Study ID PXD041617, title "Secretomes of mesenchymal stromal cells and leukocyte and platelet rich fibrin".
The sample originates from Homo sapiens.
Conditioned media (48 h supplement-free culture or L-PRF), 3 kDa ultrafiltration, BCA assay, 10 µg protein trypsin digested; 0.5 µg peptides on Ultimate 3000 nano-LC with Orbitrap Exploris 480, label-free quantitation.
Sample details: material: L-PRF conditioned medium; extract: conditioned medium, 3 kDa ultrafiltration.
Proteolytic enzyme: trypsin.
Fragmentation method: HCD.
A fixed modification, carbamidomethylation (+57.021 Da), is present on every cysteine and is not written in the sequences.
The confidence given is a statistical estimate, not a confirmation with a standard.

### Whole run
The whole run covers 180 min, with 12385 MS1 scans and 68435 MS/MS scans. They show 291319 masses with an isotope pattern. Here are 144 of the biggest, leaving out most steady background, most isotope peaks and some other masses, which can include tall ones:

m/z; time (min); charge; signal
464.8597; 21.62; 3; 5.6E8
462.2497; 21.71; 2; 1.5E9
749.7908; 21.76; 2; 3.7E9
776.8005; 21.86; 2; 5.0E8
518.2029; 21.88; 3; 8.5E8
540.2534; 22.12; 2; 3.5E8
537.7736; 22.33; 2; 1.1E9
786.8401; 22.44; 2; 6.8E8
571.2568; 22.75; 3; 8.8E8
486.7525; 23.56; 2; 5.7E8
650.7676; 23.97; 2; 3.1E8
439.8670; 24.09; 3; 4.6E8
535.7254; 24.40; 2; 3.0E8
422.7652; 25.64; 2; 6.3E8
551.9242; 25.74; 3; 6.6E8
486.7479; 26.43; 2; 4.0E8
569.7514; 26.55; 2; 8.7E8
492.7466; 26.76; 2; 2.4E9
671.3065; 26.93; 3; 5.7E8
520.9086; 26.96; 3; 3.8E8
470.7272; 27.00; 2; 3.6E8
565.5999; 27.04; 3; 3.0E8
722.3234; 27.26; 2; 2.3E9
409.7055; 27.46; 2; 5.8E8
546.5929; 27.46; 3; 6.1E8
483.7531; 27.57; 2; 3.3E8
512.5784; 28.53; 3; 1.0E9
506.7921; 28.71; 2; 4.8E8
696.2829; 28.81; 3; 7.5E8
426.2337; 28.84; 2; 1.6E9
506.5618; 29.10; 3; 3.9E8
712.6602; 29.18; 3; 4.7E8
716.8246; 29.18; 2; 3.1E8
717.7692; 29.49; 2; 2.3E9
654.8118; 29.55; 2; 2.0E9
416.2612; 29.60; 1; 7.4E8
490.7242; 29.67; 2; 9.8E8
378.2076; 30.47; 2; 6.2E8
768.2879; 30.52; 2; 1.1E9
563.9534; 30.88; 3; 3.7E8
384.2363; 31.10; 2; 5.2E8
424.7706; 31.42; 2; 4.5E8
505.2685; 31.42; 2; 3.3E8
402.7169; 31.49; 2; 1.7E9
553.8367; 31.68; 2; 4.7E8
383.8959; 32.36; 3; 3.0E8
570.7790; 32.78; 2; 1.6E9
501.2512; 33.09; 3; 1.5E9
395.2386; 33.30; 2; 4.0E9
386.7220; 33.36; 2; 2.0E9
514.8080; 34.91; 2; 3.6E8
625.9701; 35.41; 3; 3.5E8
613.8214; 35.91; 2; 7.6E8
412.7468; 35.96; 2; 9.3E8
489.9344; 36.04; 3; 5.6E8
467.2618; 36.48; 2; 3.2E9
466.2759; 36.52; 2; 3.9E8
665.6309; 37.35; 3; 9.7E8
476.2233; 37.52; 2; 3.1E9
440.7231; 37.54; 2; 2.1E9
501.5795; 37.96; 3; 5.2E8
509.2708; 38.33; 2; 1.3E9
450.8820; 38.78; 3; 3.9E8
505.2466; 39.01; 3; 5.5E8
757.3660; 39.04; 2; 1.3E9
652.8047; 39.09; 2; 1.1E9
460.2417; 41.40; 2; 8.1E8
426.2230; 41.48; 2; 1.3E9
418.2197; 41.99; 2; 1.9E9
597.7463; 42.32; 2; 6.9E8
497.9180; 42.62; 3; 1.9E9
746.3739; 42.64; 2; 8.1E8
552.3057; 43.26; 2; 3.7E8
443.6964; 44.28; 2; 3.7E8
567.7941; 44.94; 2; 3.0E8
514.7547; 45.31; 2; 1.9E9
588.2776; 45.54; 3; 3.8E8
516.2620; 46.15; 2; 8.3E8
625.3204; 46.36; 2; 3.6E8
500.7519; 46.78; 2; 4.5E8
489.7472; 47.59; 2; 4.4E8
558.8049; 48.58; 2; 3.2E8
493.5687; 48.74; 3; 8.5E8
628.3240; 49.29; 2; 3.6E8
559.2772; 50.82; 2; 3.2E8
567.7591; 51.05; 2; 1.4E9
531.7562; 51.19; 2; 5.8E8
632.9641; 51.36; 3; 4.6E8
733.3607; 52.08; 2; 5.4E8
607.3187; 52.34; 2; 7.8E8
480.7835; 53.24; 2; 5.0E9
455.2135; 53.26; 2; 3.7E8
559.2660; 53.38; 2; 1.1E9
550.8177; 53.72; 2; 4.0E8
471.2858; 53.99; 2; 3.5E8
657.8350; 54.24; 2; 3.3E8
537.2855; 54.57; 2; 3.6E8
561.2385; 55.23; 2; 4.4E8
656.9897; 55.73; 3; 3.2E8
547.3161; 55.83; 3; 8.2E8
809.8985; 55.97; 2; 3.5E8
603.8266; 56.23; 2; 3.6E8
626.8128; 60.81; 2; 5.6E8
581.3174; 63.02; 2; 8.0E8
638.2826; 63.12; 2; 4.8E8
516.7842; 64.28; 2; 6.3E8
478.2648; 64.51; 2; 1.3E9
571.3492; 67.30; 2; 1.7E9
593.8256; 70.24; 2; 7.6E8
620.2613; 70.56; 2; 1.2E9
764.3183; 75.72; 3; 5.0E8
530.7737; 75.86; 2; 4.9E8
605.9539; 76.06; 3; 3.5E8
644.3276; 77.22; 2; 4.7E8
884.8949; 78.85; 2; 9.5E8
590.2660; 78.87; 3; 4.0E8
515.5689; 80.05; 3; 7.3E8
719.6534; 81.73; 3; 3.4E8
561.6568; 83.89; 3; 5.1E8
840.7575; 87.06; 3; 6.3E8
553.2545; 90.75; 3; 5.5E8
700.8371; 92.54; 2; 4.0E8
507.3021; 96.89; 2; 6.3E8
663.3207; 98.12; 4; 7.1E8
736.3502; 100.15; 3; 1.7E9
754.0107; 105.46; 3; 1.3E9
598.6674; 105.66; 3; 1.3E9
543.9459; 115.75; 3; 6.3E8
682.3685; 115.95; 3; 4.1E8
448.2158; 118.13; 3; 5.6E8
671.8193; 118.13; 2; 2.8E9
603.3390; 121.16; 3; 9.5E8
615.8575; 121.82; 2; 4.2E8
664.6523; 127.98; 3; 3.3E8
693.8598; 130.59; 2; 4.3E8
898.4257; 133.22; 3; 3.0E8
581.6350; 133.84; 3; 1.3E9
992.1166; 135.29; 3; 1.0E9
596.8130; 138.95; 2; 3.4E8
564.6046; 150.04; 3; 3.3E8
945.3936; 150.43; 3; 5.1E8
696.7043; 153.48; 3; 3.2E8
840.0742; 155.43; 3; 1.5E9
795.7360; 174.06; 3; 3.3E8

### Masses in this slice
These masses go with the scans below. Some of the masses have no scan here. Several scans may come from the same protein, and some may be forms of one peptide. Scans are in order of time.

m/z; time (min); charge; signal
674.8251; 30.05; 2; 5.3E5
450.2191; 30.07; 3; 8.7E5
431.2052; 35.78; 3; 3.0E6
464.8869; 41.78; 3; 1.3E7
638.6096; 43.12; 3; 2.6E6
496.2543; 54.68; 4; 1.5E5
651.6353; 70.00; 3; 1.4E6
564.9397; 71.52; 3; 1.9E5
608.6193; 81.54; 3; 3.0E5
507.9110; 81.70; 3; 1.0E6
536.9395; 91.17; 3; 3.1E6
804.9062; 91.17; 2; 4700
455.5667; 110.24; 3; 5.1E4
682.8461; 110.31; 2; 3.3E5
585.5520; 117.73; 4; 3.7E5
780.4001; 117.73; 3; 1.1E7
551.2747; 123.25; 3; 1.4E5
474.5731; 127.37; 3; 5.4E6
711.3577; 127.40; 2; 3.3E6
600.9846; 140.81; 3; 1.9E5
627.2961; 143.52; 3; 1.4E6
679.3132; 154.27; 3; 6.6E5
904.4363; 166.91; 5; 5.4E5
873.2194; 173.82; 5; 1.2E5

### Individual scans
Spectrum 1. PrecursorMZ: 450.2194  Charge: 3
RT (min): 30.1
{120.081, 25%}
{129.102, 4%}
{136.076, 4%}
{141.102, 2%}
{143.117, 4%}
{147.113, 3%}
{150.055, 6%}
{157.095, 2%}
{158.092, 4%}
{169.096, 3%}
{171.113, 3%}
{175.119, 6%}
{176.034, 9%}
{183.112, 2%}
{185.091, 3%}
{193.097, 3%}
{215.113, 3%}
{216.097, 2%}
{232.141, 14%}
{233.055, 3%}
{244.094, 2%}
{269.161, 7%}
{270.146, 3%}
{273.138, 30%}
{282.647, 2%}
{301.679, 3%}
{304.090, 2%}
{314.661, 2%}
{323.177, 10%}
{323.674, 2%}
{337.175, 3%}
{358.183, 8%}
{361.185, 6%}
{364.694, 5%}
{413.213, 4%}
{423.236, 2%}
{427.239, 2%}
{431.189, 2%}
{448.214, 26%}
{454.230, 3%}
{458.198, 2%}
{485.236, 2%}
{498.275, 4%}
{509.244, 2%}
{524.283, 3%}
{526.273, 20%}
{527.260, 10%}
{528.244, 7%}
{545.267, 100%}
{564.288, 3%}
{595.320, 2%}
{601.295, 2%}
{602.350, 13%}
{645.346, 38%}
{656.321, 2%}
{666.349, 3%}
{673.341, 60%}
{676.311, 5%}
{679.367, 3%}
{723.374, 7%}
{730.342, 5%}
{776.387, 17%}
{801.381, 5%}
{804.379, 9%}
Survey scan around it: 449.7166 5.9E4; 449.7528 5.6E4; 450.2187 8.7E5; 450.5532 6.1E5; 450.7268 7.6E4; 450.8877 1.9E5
Fragment assignments: y1+ +R = 175.12; y2+ +G = 232.14; y3+ +E = 361.19; y4+ +S = 448.21; y5+ +P = 545.27; y5++ = 273.14; y6+ +M = 676.31; b3+ +SNR = 358.18; b5+ +PA = 526.27; b6+ +F = 673.34; b6++ = 337.18; b7+ +M = 804.38; y1-NH3+ = 158.09; y2-NH3+ = 215.11; y4-NH3+ = 431.19; y4-NH3++ = 216.10; y5-H2O+ = 527.26; y5-NH3+ = 528.24; b5-NH3+ = 509.24; b6-NH3+ = 656.32; a5+ = 498.28; a6+ = 645.35; a7+ = 776.39; internal-PA-CO = 141.10; internal-PA = 169.10; internal-PS = 185.09; imm(F) = 120.08
Candidate peptides: {"SNRPAFMPSEGR": "near certain"}
Protein: Alpha-actinin-1 (ACTN1, P12814)

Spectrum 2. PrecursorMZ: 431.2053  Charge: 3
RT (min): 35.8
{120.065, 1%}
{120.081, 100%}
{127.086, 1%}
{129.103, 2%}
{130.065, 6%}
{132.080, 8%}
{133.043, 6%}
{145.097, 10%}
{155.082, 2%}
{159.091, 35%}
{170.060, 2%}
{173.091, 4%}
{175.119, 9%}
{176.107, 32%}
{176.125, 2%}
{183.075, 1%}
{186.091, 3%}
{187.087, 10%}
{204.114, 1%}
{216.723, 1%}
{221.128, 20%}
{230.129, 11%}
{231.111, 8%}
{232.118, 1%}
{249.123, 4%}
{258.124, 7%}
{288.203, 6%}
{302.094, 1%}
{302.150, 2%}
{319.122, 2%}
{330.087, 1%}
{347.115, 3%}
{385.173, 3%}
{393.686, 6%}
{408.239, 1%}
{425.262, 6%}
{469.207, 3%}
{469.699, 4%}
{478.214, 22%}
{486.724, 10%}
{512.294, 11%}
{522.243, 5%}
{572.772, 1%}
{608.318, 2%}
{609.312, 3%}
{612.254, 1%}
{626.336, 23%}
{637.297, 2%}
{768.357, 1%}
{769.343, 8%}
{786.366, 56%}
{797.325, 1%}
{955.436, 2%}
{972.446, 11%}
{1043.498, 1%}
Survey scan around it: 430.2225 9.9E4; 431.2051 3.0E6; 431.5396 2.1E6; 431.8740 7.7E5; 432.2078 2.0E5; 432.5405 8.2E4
Fragment assignments: y1+ +R = 175.12; y2+ +L = 288.20; y3+ +H = 425.26; y4+ +S = 512.29; y5+ +N = 626.34; y6+ +C = 786.37; y6++ = 393.69; y7+ +W = 972.45; y7++ = 486.72; y8++ +A = 522.24; y9++ +T = 572.77; b2+ +FT = 249.12; y3-NH3+ = 408.24; y5-NH3+ = 609.31; y6-H2O+ = 768.36; y6-NH3+ = 769.34; y6-NH3++ = 385.17; y7-NH3++ = 478.21; b2-H2O+ = 231.11; b3-H2O+ = 302.15; a2+ = 221.13; internal-TA-CO = 145.10; internal-TA-H2O = 155.08; internal-TA = 173.09; internal-AW-CO = 230.13; internal-AW = 258.12; internal-WC-CO = 319.12; internal-WC = 347.12; imm(F) = 120.08; imm(C(cam)) = 133.04; imm(W) = 159.09
Candidate peptides: {"FTAWCNSHLR": "near certain"}
Protein: Alpha-actinin-1 (ACTN1, P12814) (or a close relative)

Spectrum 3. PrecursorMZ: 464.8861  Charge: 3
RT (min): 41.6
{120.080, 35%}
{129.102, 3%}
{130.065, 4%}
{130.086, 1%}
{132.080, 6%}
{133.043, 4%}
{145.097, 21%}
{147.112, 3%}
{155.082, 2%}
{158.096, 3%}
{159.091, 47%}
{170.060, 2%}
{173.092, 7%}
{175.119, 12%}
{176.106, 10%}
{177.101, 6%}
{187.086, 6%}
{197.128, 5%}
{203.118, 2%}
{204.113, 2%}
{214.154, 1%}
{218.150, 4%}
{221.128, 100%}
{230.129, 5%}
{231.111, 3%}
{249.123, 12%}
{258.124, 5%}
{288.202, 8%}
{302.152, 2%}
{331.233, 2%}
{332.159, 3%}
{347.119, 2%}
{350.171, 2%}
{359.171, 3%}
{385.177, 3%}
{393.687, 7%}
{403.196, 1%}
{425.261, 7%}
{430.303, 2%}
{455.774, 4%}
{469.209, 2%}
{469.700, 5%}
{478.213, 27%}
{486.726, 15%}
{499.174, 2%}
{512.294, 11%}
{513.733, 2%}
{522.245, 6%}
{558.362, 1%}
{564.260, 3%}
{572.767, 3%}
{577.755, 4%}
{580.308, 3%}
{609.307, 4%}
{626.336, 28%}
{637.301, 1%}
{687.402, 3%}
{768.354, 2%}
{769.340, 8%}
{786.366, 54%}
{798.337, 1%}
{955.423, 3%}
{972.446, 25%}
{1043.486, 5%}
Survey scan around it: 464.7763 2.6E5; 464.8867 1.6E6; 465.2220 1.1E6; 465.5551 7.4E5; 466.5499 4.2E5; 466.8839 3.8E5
Relative to scan 2, this peptide measures about 101.04 Da heavier. The peaks in common include that scan's y4+, y5+, y6+, y6++, y7+, y7++, y8++ and y9++. Shifted by that mass: scan 2's b2+ to 350.17 (b3+ here).
Fragment assignments: y1+ +R = 175.12; y2+ +L = 288.20; y3+ +H = 425.26; y4+ +S = 512.29; y5+ +N = 626.34; y6+ +C = 786.37; y6++ = 393.69; y7+ +W = 972.45; y7++ = 486.73; y8+ +A = 1043.49; y8++ = 522.25; y9++ +T = 572.77; b2+ +TF = 249.12; b3+ +T = 350.17; y5-NH3+ = 609.31; y6-H2O+ = 768.35; y6-NH3+ = 769.34; y6-NH3++ = 385.18; y7-NH3+ = 955.42; y7-NH3++ = 478.21; y8-NH3++ = 513.73; y9-NH3++ = 564.26; y10-H2O++ = 637.30; b2-H2O+ = 231.11; b3-H2O+ = 332.16; b4-H2O+ = 403.20; a2+ = 221.13; internal-TA-CO = 145.10; internal-TA-H2O = 155.08; internal-TA = 173.09; internal-AW-CO = 230.13; internal-AW = 258.12; internal-WC = 347.12; internal-TAW = 359.17; internal-CNSH = 499.17; imm(F) = 120.08; imm(C(cam)) = 133.04; imm(W) = 159.09
Candidate peptides: {"TFTAWCNSHLR": "near certain"}
Protein: Alpha-actinin-1 (ACTN1, P12814) (or a close relative)

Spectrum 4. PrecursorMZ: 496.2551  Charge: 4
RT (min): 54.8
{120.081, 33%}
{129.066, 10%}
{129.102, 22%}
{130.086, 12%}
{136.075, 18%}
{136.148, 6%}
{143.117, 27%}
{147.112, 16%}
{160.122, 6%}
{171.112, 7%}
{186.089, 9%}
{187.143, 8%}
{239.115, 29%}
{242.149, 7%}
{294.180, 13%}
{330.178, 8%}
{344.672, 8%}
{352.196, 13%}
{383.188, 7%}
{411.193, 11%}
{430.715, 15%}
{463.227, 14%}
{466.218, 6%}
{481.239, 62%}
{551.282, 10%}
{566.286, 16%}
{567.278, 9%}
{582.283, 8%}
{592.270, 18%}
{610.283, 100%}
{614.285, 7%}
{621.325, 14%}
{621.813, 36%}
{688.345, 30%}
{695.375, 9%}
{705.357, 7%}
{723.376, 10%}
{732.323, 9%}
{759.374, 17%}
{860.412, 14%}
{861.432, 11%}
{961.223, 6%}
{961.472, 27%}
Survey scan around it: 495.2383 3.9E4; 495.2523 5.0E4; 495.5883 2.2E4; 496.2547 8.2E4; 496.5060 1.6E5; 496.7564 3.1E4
Fragment assignments: y1+ +K = 147.11; y2+ +F = 294.18; y4+ +EQ = 551.28; y5+ +H = 688.35; y5++ = 344.67; y6+ +A = 759.37; y7+ +T = 860.41; y7++ = 430.72; y8+ +T = 961.47; y10++ +GL = 566.29; b2+ +HT = 239.12; b3+ +I = 352.20; b4+ +E = 481.24; b5+ +E = 610.28; b6+ +I = 723.38; y1-H2O+ = 129.10; y1-NH3+ = 130.09; y11-H2O++ = 621.33; y11-NH3++ = 621.81; b4-H2O+ = 463.23; b5-H2O+ = 592.27; b6-H2O+ = 705.36; a5+ = 582.28; internal-GL-CO = 143.12; internal-GL = 171.11; internal-QG = 186.09; internal-IQ = 242.15; imm(F) = 120.08
Candidate peptides: {"HTIEEIQGLTTAHEQFK": "near certain"}
Protein: Alpha-actinin-1 (ACTN1, P12814)

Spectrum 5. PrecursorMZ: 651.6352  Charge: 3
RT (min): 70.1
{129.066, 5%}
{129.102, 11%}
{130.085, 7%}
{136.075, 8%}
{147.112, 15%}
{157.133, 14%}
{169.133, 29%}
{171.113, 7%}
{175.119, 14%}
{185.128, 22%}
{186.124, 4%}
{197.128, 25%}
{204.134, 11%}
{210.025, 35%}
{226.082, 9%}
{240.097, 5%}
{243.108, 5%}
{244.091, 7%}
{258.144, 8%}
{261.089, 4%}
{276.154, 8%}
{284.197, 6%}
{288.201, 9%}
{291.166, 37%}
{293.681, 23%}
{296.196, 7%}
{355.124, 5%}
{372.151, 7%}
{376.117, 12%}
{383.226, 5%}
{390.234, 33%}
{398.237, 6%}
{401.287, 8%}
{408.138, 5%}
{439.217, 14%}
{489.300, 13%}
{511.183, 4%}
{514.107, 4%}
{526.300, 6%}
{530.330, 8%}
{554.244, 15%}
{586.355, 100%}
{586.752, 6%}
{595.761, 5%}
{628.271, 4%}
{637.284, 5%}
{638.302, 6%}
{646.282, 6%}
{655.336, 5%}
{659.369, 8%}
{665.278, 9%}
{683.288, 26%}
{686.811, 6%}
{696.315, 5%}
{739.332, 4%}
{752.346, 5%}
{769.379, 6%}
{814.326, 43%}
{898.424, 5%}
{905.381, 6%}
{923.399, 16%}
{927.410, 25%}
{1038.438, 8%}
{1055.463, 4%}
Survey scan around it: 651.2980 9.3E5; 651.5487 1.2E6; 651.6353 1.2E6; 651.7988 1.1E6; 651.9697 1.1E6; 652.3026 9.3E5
Fragment assignments: y1+ +K = 147.11; y2+ +E = 276.15; y3+ +Y = 439.22; y4+ +D = 554.24; y5+ +E = 683.29; y6+ +M = 814.33; y7+ +L = 927.41; y8+ +Q = 1055.46; b2+ +LA = 185.13; b3+ +V = 284.20; b4+ +N = 398.24; b5+ +Q = 526.30; b6+ +E = 655.34; b7+ +N = 769.38; b8+ +E = 898.42; y1-H2O+ = 129.10; y1-NH3+ = 130.09; y2-H2O+ = 258.14; y5-H2O+ = 665.28; y8-NH3+ = 1038.44; b7-NH3+ = 752.35; a2+ = 157.13; internal-NQE = 372.15; internal-MED = 376.12; internal-EDY = 408.14; imm(Y) = 136.08
Candidate peptides: {"LAVNQENEQLMEDYEK": "near certain"}
Protein: Alpha-actinin-1 (ACTN1, P12814)

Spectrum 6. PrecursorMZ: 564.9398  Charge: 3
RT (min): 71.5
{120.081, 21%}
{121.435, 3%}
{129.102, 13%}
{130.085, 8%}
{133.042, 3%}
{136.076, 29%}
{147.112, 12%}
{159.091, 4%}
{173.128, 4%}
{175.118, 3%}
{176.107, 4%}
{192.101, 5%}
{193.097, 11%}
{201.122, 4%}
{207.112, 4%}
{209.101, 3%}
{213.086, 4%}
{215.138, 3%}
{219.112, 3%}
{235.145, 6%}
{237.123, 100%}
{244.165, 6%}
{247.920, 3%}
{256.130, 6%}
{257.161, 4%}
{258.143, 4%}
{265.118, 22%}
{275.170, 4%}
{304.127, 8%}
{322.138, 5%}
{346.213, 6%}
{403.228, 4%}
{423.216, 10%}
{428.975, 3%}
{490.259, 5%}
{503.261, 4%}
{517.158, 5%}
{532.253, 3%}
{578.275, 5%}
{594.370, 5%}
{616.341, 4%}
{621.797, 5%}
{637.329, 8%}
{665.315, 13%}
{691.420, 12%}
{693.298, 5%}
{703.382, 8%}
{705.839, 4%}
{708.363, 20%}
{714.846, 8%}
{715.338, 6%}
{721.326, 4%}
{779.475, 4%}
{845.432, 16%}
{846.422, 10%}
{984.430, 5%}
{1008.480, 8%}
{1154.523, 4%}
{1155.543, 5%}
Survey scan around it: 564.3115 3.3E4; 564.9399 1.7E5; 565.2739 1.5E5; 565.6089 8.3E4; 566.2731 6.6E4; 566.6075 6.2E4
Fragment assignments: y1+ +K = 147.11; y2+ +Q = 275.17; y4+ +GA = 403.23; y5+ +S = 490.26; y6+ +F = 637.33; y7+ +A = 708.36; y8+ +H = 845.43; y8++ = 423.22; y9+ +Y = 1008.48; y10+ +F = 1155.54; y10++ = 578.28; y11++ +S = 621.80; y12++ +S = 665.32; y13++ +V = 714.85; b2+ +TY = 265.12; y1-H2O+ = 129.10; y1-NH3+ = 130.09; y2-H2O+ = 257.16; y2-NH3+ = 258.14; y13-H2O++ = 705.84; a2+ = 237.12; internal-HA = 209.10; internal-AF = 219.11; internal-SSF-H2O = 304.13; internal-SSF = 322.14; imm(F) = 120.08; imm(Y) = 136.08
Candidate peptides: {"TYVSSFYHAFSGAQK": "near certain"}
Protein: Alpha-actinin-1 (ACTN1, P12814) (or a close relative)

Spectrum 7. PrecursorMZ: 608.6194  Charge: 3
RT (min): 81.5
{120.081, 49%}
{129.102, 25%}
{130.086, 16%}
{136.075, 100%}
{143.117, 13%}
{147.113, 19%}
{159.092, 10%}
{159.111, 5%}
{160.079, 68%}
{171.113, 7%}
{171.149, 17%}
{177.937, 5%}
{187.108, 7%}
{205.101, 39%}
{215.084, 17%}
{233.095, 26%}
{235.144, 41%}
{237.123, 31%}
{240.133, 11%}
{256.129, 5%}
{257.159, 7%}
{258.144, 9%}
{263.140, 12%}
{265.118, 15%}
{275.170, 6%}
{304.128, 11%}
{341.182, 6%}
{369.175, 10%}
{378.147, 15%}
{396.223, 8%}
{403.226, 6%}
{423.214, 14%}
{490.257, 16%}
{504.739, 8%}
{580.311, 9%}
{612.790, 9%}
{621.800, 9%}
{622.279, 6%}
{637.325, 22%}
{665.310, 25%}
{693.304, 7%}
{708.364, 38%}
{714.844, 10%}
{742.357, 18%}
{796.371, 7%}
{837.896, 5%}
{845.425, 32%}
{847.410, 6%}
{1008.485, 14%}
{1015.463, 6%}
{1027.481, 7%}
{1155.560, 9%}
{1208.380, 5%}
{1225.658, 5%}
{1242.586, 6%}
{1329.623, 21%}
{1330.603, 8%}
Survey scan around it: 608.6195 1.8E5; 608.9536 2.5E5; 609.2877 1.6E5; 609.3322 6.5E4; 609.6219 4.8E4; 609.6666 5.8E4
Relative to scan 6, this peptide measures about 131.04 Da heavier. Recurring here: that scan's y7+, y8+, y8++, y9+, y10+, y11++, y12++ and y13++.
Fragment assignments: y1+ +K = 147.11; y2+ +Q = 275.17; y4+ +GA = 403.23; y5+ +S = 490.26; y6+ +F = 637.33; y7+ +A = 708.36; y8+ +H = 845.43; y8++ = 423.21; y9+ +Y = 1008.49; y9++ = 504.74; y10+ +F = 1155.56; y11+ +S = 1242.59; y11++ = 621.80; y12+ +S = 1329.62; y12++ = 665.31; y13++ +V = 714.84; y14++ +Y = 796.37; b2+ +MT = 233.10; y1-H2O+ = 129.10; y1-NH3+ = 130.09; y2-H2O+ = 257.16; y2-NH3+ = 258.14; y5-NH3++ = 237.12; y11-H2O++ = 612.79; y15-H2O++ = 837.90; b2-H2O+ = 215.08; b3-H2O+ = 378.15; a2+ = 205.10; internal-VS-CO = 159.11; internal-VS = 187.11; internal-TY = 265.12; imm(F) = 120.08; imm(Y) = 136.08
Candidate peptides: {"MTYVSSFYHAFSGAQK": "near certain"}
Protein: Alpha-actinin-1 (ACTN1, P12814) (or a close relative)

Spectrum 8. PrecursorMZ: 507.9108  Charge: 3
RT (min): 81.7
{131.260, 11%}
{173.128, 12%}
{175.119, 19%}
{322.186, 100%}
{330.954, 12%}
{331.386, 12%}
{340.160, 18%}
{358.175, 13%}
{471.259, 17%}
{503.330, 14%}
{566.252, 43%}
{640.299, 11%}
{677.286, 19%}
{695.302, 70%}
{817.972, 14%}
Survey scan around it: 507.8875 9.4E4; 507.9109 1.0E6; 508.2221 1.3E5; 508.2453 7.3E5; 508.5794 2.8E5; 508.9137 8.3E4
Fragment assignments: y1+ +R = 175.12; y2+ +F = 322.19; y4+ +ED = 566.25; y5+ +E = 695.30; b4+ = 358.18; b5+ +I = 471.26; y5-H2O+ = 677.29; b4-H2O+ = 340.16
Candidate peptides: {"AGTQIENIEEDFR": "near certain"}
Protein: Alpha-actinin-1 (ACTN1, P12814) (or a close relative)

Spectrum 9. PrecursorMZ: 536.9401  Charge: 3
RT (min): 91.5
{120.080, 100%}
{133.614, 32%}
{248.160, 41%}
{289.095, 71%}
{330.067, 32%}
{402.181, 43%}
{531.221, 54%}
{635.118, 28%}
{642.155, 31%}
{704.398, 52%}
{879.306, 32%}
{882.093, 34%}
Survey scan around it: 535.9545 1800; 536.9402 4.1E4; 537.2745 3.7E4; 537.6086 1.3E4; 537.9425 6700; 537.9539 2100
Fragment assignments: y2+ +TK = 248.16; y6+ = 704.40; b2+ +CQ = 289.10; b3+ +L = 402.18; b4+ +E = 531.22; imm(F) = 120.08
Candidate peptides: {"CQLEINFNTLQTK": "very likely"}
Protein: Alpha-actinin-1 (ACTN1, P12814) (or a close relative)

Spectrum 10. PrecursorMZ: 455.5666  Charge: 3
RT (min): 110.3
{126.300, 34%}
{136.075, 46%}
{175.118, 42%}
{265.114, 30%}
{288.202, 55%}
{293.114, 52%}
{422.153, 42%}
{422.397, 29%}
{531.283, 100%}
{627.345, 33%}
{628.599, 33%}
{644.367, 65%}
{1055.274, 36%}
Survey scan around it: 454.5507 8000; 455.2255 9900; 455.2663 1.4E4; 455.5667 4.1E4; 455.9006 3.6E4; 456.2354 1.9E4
Fragment assignments: y1+ +R = 175.12; y2+ +I = 288.20; y4+ +NE = 531.28; y5+ +L = 644.37; b2+ +YE = 293.11; b3+ +E = 422.15; y5-NH3+ = 627.35; a2+ = 265.11; imm(Y) = 136.08
Candidate peptides: {"YEEWLLNEIR": "near certain"}
Protein: Alpha-actinin-1 (ACTN1, P12814) (or a close relative)

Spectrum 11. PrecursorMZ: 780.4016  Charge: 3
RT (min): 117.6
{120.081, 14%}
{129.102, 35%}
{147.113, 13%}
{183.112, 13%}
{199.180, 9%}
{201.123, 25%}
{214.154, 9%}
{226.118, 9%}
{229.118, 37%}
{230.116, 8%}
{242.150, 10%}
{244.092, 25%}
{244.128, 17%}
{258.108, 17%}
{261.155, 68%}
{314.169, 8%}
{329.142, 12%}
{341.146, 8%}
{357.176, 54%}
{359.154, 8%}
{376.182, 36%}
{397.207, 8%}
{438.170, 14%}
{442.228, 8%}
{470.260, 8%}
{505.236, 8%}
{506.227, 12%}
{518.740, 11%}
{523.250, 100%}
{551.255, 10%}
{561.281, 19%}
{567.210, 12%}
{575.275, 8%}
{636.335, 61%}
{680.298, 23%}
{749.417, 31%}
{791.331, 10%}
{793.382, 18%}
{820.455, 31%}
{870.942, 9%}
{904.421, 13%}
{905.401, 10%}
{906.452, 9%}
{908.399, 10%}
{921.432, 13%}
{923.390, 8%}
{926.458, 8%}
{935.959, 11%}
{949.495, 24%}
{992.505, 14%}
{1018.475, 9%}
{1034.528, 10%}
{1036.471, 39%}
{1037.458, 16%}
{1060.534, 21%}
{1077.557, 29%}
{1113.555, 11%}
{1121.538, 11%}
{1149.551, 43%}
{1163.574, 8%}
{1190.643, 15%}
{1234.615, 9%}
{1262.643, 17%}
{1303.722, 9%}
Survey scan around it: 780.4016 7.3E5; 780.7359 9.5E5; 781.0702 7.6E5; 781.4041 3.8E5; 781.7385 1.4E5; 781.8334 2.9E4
Fragment assignments: y1+ +K = 147.11; y2+ +N = 261.16; y3+ +D = 376.18; y4+ +F = 523.25; y5+ +I = 636.34; y6+ +L = 749.42; y7+ +A = 820.46; y8+ +E = 949.50; y9+ +Q = 1077.56; y10+ +I = 1190.64; y11+ +L = 1303.72; y15++ = 870.94; y19++ = 1113.56; b2+ +ID = 229.12; b3+ +Q = 357.18; b4+ +L = 470.26; b9+ = 1036.47; b9++ = 518.74; b10+ +L = 1149.55; b10++ = 575.28; b11+ +I = 1262.64; y1-H2O+ = 129.10; y2-NH3+ = 244.13; y3-NH3+ = 359.15; y4-H2O+ = 505.24; y4-NH3+ = 506.23; y9-NH3+ = 1060.53; y16-H2O++ = 926.46; a2+ = 201.12; internal-QL-CO = 214.15; internal-QL = 242.15; internal-DQ = 244.09; internal-QE = 258.11; internal-EAL = 314.17; internal-GDHQ = 438.17; internal-IQEA = 442.23; imm(F) = 120.08
Candidate peptides: {"IDQLEGDHQLIQEALIFDNK": "near certain"}
Protein: Alpha-actinin-1 (ACTN1, P12814)

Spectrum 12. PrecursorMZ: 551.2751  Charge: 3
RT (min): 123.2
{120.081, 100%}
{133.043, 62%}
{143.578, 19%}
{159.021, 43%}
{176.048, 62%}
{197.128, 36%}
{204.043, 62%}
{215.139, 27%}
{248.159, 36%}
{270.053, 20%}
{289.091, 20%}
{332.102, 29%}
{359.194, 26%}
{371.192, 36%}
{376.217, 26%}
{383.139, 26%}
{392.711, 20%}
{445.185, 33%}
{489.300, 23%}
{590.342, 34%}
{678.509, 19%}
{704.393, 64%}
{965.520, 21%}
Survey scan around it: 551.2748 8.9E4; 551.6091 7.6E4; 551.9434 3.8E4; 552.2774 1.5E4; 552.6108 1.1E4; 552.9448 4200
Against scan 9, the neutral mass is about 43.00 Da heavier. The peaks in common include that scan's y2+ and y6+. Moved by the same mass: scan 9's b2+ to 332.10, b3+ to 445.19.
Fragment assignments: y2+ +TK = 248.16; y3+ +Q = 376.22; y4+ +L = 489.30; y5+ +T = 590.34; y6+ +N = 704.39; b1+ +(+43.01)-C = 204.04; b2+ +Q = 332.10; b3+ +L = 445.19; y3-NH3+ = 359.19; a1+ = 176.05; internal-TL-H2O = 197.13; internal-TL = 215.14; internal-QLE = 371.19; imm(F) = 120.08; imm(C(cam)) = 133.04
Candidate peptides: {"(+43.01)-CQLEINFNTLQTK": "very likely"}
Protein: Alpha-actinin-1 (ACTN1, P12814) (or a close relative)

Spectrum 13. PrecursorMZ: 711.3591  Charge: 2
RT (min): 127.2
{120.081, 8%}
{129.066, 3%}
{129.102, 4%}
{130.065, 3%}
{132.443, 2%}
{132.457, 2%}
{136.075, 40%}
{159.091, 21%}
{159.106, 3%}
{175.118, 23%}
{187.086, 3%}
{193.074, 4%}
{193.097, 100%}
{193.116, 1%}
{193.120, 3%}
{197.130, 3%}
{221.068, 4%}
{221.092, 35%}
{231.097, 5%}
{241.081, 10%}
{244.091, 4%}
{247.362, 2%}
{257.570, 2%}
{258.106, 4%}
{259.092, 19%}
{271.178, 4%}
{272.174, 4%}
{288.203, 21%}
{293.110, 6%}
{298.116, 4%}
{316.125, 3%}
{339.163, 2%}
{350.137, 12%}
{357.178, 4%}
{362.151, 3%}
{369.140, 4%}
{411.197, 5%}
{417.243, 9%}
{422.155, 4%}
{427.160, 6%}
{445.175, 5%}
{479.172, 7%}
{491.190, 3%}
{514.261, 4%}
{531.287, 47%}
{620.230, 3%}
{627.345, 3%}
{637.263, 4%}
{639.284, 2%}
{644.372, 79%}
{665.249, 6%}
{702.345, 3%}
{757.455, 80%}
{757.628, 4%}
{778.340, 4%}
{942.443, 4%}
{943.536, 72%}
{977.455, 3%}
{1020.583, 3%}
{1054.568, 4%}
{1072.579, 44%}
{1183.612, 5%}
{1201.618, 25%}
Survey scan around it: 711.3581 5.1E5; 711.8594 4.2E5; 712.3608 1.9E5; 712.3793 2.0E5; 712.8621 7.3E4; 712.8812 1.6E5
Compared with scan 10, this peptide measures about 57.03 Da heavier. The peaks in common include scan 10's y1+, y2+, y4+ and y5+. Moved by the same mass: scan 10's b2+ to 350.14 (b3+ here), b3+ to 479.17 (b4+ here).
Fragment assignments: y1+ +R = 175.12; y2+ +I = 288.20; y3+ +E = 417.24; y4+ +N = 531.29; y5+ +L = 644.37; y6+ +L = 757.46; y7+ +W = 943.54; y8+ +E = 1072.58; y9+ +E = 1201.62; b2+ +GY = 221.09; b3+ +E = 350.14; b4+ +E = 479.17; b5+ +W = 665.25; b6+ +L = 778.34; y2-NH3+ = 271.18; y4-NH3+ = 514.26; y5-NH3+ = 627.35; y8-H2O+ = 1054.57; y9-H2O+ = 1183.61; a2+ = 193.10; a5+ = 637.26; precursor-H2O++ = 702.35; internal-EE-CO = 231.10; internal-EE-H2O = 241.08; internal-NE = 244.09; internal-EE = 259.09; internal-YE = 293.11; internal-LNE-H2O = 339.16; internal-LNE = 357.18; internal-YEE = 422.16; imm(Y) = 136.08; imm(W) = 159.09
Candidate peptides: {"GYEEWLLNEIR": "near certain"}
Protein: Alpha-actinin-1 (ACTN1, P12814) (or a close relative)

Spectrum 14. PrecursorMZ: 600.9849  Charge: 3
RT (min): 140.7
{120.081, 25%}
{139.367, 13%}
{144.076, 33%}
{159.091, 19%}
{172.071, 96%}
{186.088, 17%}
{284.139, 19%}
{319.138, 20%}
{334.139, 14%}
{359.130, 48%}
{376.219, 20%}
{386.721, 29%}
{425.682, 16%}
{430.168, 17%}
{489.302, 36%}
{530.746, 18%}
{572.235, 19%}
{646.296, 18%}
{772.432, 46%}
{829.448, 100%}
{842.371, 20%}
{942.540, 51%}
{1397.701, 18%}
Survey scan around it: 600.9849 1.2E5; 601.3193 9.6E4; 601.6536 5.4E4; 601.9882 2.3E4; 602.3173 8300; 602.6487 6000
Fragment assignments: y3+ +QTK = 376.22; y4+ +I = 489.30; y6+ +PW = 772.43; y6++ = 386.72; y7+ +G = 829.45; y8+ +I = 942.54; b1+ +(+43.01)-Q = 172.07; b2+ +F = 319.14; b6+ = 646.30; b3-NH3+ = 359.13; b4-NH3+ = 430.17; b8-NH3+ = 842.37; a1+ = 144.08; internal-AN = 186.09; internal-PW = 284.14; imm(F) = 120.08; imm(W) = 159.09
Candidate peptides: {"(+43.01)-QFGAQANVIGPWIQTK": "very likely"}
Protein: Alpha-actinin-1 (ACTN1, P12814)

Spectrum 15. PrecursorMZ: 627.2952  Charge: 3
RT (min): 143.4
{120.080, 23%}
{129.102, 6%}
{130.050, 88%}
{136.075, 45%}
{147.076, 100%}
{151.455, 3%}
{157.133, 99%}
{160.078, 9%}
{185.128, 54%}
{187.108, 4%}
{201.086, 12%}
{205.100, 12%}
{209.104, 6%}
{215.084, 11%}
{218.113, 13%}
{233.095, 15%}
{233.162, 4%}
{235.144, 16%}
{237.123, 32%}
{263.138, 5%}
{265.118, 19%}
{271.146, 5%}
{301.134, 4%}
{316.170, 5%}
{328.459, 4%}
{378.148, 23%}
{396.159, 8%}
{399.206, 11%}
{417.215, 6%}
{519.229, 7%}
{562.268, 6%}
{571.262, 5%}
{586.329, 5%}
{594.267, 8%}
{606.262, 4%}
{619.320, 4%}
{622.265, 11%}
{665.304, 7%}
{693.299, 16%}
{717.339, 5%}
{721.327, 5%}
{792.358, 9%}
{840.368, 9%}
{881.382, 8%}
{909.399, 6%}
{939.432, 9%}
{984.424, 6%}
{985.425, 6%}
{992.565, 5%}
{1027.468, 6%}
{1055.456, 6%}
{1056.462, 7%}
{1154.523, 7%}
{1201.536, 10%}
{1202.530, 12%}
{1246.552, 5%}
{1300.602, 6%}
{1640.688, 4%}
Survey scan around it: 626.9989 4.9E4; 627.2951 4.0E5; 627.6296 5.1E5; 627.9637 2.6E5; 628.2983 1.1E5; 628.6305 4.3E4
Fragment assignments: y1+ +Q = 147.08; y2+ +A = 218.11; y7+ = 717.34; y9+ +FY = 1027.47; y11+ +SS = 1201.54; b2+ +AI = 185.13; b3+ +M = 316.17; b4+ +T = 417.22; b11+ = 1300.60; y1-NH3+ = 130.05; y2-NH3+ = 201.09; b4-H2O+ = 399.21; b5-H2O+ = 562.27; a2+ = 157.13; internal-VS = 187.11; internal-MT-CO = 205.10; internal-HA = 209.10; internal-MT-H2O = 215.08; internal-MT = 233.10; internal-YV-CO = 235.14; internal-TY-CO = 237.12; internal-YV = 263.14; internal-TY = 265.12; internal-MTY-H2O = 378.15; internal-MTY = 396.16; imm(F) = 120.08; imm(Y) = 136.08; y11+ M+1 = 1202.53
Candidate peptides: {"AIMTYVSSFYHAFSGAQ": "near certain"}
Protein: Alpha-actinin-1 (ACTN1, P12814) (or a close relative)

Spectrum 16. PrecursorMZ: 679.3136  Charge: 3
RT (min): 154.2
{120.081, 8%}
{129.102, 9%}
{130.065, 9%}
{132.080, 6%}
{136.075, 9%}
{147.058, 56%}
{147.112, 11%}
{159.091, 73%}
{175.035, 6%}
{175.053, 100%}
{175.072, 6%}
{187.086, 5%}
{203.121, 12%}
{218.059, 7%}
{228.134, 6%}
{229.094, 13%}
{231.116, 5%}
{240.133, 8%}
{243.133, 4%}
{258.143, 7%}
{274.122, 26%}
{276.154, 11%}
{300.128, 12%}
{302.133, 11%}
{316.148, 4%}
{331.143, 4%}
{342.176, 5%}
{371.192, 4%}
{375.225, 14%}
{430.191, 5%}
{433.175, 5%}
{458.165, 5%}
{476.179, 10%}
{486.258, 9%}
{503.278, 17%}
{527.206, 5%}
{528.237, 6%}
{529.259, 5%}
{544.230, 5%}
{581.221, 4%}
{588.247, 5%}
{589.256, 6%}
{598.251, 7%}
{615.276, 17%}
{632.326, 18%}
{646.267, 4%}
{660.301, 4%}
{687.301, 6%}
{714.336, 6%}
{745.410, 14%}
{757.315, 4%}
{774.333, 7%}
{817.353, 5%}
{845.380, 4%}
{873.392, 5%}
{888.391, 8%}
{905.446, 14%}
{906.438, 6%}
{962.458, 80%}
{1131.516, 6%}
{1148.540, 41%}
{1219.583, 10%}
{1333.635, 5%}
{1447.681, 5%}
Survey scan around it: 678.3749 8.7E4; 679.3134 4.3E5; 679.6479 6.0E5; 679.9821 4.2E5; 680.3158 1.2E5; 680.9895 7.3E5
Fragment assignments: y1+ +K = 147.11; y2+ +E = 276.15; y3+ +V = 375.23; y4+ +Q = 503.28; y5+ +E = 632.33; y6+ +L = 745.41; y7+ +C = 905.45; y8+ +G = 962.46; y9+ +W = 1148.54; y10+ +A = 1219.58; y11+ +N = 1333.64; y12+ +N = 1447.68; b1+ +(+43.01)-M = 175.05; b2+ +V = 274.12; b4+ +SD = 476.18; b5+ +I = 589.26; b7+ +NN = 817.35; b8+ +A = 888.39; y1-H2O+ = 129.10; y2-H2O+ = 258.14; y4-NH3+ = 486.26; y9-NH3+ = 1131.52; y15-NH3++ = 873.39; b4-H2O+ = 458.17; a1+ = 147.06; internal-GC = 218.06; internal-IN = 228.13; internal-NN = 229.09; internal-LE = 243.13; internal-NNA = 300.13; internal-VSD = 302.13; internal-SDI = 316.15; internal-GCL = 331.14; internal-INN = 342.18; internal-LEQ = 371.19; internal-SDIN = 430.19; imm(W) = 159.09
Candidate peptides: {"(+43.01)-MVSDINNAWGCLEQVEK": "very likely"}
Protein: Alpha-actinin-1 (ACTN1, P12814)

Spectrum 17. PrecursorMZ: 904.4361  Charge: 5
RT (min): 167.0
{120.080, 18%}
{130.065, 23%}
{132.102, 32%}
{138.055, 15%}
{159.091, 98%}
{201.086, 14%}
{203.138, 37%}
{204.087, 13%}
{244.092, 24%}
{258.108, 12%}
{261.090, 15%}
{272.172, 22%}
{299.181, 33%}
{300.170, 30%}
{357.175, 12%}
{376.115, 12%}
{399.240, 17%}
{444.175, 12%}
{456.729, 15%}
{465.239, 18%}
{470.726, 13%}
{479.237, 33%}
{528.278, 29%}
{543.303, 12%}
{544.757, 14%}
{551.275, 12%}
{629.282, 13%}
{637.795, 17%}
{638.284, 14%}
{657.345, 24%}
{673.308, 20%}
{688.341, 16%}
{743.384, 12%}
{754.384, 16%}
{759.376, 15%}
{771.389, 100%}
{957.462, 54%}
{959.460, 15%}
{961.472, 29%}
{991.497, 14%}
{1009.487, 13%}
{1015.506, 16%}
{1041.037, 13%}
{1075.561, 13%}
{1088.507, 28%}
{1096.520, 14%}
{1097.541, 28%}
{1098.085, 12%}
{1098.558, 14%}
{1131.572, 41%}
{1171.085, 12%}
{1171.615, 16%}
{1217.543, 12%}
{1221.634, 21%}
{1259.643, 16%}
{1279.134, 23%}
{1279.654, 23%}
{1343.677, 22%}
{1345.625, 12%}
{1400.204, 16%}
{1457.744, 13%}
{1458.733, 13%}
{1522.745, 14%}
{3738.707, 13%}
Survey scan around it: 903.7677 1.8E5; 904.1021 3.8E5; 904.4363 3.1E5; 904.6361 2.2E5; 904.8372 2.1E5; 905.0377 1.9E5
Against scan 4, this peptide measures about 2536.15 Da heavier. The peaks in common include scan 4's y4+, y5+, y6+ and y8+.
Fragment assignments: y4+ = 551.28; y5+ +H = 688.34; y6+ +A = 759.38; y8+ +TT = 961.47; y10+ +GL = 1131.57; y11+ +Q = 1259.64; y17++ = 991.50; y18++ +V = 1041.04; y21++ +TFI = 1221.63; y22++ +D = 1279.13; b3+ +RAA = 299.18; b5+ +PF = 543.30; b6+ +N = 657.35; b7+ +N = 771.39; b8+ +W = 957.46; b8++ = 479.24; b9+ +M = 1088.51; b9++ = 544.76; b10+ +E = 1217.54; b11++ +G = 637.80; b12+ +A = 1345.63; b12++ = 673.31; b8-NH3++ = 470.73; b11-NH3++ = 629.28; internal-QD = 244.09; internal-EQ = 258.11; internal-ME = 261.09; internal-DLQ = 357.18; internal-MED = 376.12; imm(F) = 120.08; imm(W) = 159.09
Candidate peptides: {"RAAPFNNWMEGAMEDLQDTFIVHTIEEIQGLTTAHEQFK": "near certain"}
Protein: Alpha-actinin-1 (ACTN1, P12814)

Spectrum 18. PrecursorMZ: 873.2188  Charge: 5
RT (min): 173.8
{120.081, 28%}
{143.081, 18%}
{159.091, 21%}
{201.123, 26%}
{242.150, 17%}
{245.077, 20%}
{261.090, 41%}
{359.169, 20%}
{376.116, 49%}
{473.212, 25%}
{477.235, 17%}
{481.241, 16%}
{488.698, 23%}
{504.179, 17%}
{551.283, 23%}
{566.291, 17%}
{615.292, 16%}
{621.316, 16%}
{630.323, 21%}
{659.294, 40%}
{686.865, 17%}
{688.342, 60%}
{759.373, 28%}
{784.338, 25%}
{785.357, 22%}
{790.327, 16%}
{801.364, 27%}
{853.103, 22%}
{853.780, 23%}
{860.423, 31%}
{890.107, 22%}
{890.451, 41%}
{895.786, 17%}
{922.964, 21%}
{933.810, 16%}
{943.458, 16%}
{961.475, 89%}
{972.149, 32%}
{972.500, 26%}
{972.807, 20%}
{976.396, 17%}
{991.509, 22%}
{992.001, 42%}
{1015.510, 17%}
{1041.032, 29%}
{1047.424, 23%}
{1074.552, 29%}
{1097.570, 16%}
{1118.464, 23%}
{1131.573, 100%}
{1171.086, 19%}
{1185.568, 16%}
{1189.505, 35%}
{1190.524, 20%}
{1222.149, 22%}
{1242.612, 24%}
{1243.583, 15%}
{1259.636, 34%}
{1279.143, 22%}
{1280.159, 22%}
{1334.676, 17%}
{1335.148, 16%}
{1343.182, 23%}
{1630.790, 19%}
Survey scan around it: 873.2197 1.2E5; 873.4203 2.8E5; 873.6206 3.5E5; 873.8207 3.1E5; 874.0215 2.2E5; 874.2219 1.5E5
Against scan 17, the neutral mass is about 156.09 Da lighter. Recurring here: scan 17's y5+, y6+, y8+, y10+, y11+, y17++, y18++ and y22++. Moved by the same mass: that scan's b7+ to 615.29 (b6+ here), b8+ to 801.36 (b7+ here).
Fragment assignments: y4+ = 551.28; y5+ +H = 688.34; y6+ +A = 759.37; y7+ +T = 860.42; y8+ +T = 961.48; y8++ = 481.24; y9+ +L = 1074.55; y10+ +G = 1131.57; y10++ = 566.29; y11+ +Q = 1259.64; y11++ = 630.32; y12++ +I = 686.87; y14+ +EE = 1630.79; y16++ +TI = 922.96; y17++ +H = 991.51; y18++ +V = 1041.03; y19++ +I = 1097.57; y22++ +DTF = 1279.14; y22+++ = 853.10; y23++ +Q = 1343.18; y23+++ = 895.79; b2+ +AA = 143.08; b6+ = 615.29; b7+ +W = 801.36; b10+ +MEG = 1118.46; b11+ +A = 1189.51; y8-H2O+ = 943.46; y11-NH3+ = 1242.61; y11-H2O++ = 621.32; y23-NH3++ = 1334.68; b7-NH3+ = 784.34; internal-LQ = 242.15; internal-ED = 245.08; internal-ME = 261.09; internal-PFN = 359.17; internal-MED = 376.12; internal-PFNN = 473.21; internal-DTFI = 477.24; internal-PFNNW = 659.29; internal-PFNNWM = 790.33; imm(F) = 120.08; imm(W) = 159.09
Candidate peptides: {"AAPFNNWMEGAMEDLQDTFIVHTIEEIQGLTTAHEQFK": "near certain"}
Protein: Alpha-actinin-1 (ACTN1, P12814)

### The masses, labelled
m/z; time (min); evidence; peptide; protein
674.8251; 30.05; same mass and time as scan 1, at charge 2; SNRPAFMPSEGR; ACTN1
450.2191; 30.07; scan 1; SNRPAFMPSEGR; ACTN1
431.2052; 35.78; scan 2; FTAWCNSHLR; ACTN1 (or a close relative)
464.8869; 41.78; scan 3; TFTAWCNSHLR; ACTN1 (or a close relative)
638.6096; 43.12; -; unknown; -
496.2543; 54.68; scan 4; HTIEEIQGLTTAHEQFK; ACTN1
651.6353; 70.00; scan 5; LAVNQENEQLMEDYEK; ACTN1
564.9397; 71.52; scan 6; TYVSSFYHAFSGAQK; ACTN1 (or a close relative)
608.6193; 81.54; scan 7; MTYVSSFYHAFSGAQK; ACTN1 (or a close relative)
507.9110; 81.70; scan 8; AGTQIENIEEDFR; ACTN1 (or a close relative)
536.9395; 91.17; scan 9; CQLEINFNTLQTK; ACTN1 (or a close relative)
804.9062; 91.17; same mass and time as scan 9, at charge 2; CQLEINFNTLQTK; ACTN1 (or a close relative)
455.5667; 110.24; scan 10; YEEWLLNEIR; ACTN1 (or a close relative)
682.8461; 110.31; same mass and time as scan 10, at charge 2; YEEWLLNEIR; ACTN1 (or a close relative)
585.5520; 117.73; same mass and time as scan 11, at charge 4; IDQLEGDHQLIQEALIFDNK; ACTN1
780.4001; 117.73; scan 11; IDQLEGDHQLIQEALIFDNK; ACTN1
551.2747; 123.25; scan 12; (+43.01)-CQLEINFNTLQTK; ACTN1 (or a close relative)
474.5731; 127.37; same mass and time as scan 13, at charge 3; GYEEWLLNEIR; ACTN1 (or a close relative)
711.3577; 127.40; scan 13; GYEEWLLNEIR; ACTN1 (or a close relative)
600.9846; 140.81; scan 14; (+43.01)-QFGAQANVIGPWIQTK; ACTN1
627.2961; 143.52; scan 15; AIMTYVSSFYHAFSGAQ; ACTN1 (or a close relative)
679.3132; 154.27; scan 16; (+43.01)-MVSDINNAWGCLEQVEK; ACTN1
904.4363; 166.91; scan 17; RAAPFNNWMEGAMEDLQDTFIVHTIEEIQGLTTAHEQFK; ACTN1
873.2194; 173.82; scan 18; AAPFNNWMEGAMEDLQDTFIVHTIEEIQGLTTAHEQFK; ACTN1

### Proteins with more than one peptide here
- Scans 1, 2, 3, 4, 5, 6, 7, 8, 9, 10, 11, 12, 13, 14, 15, 16, 17 and 18: 17 peptides of Alpha-actinin-1 (ACTN1, P12814). These scans cover residues 36-46, 48-60, 237-254, 266-281, 332-344, 348-387, 517-555, 634-649 and 685-704 of its 892 residues. 9 of the peptides could also come from a close relative.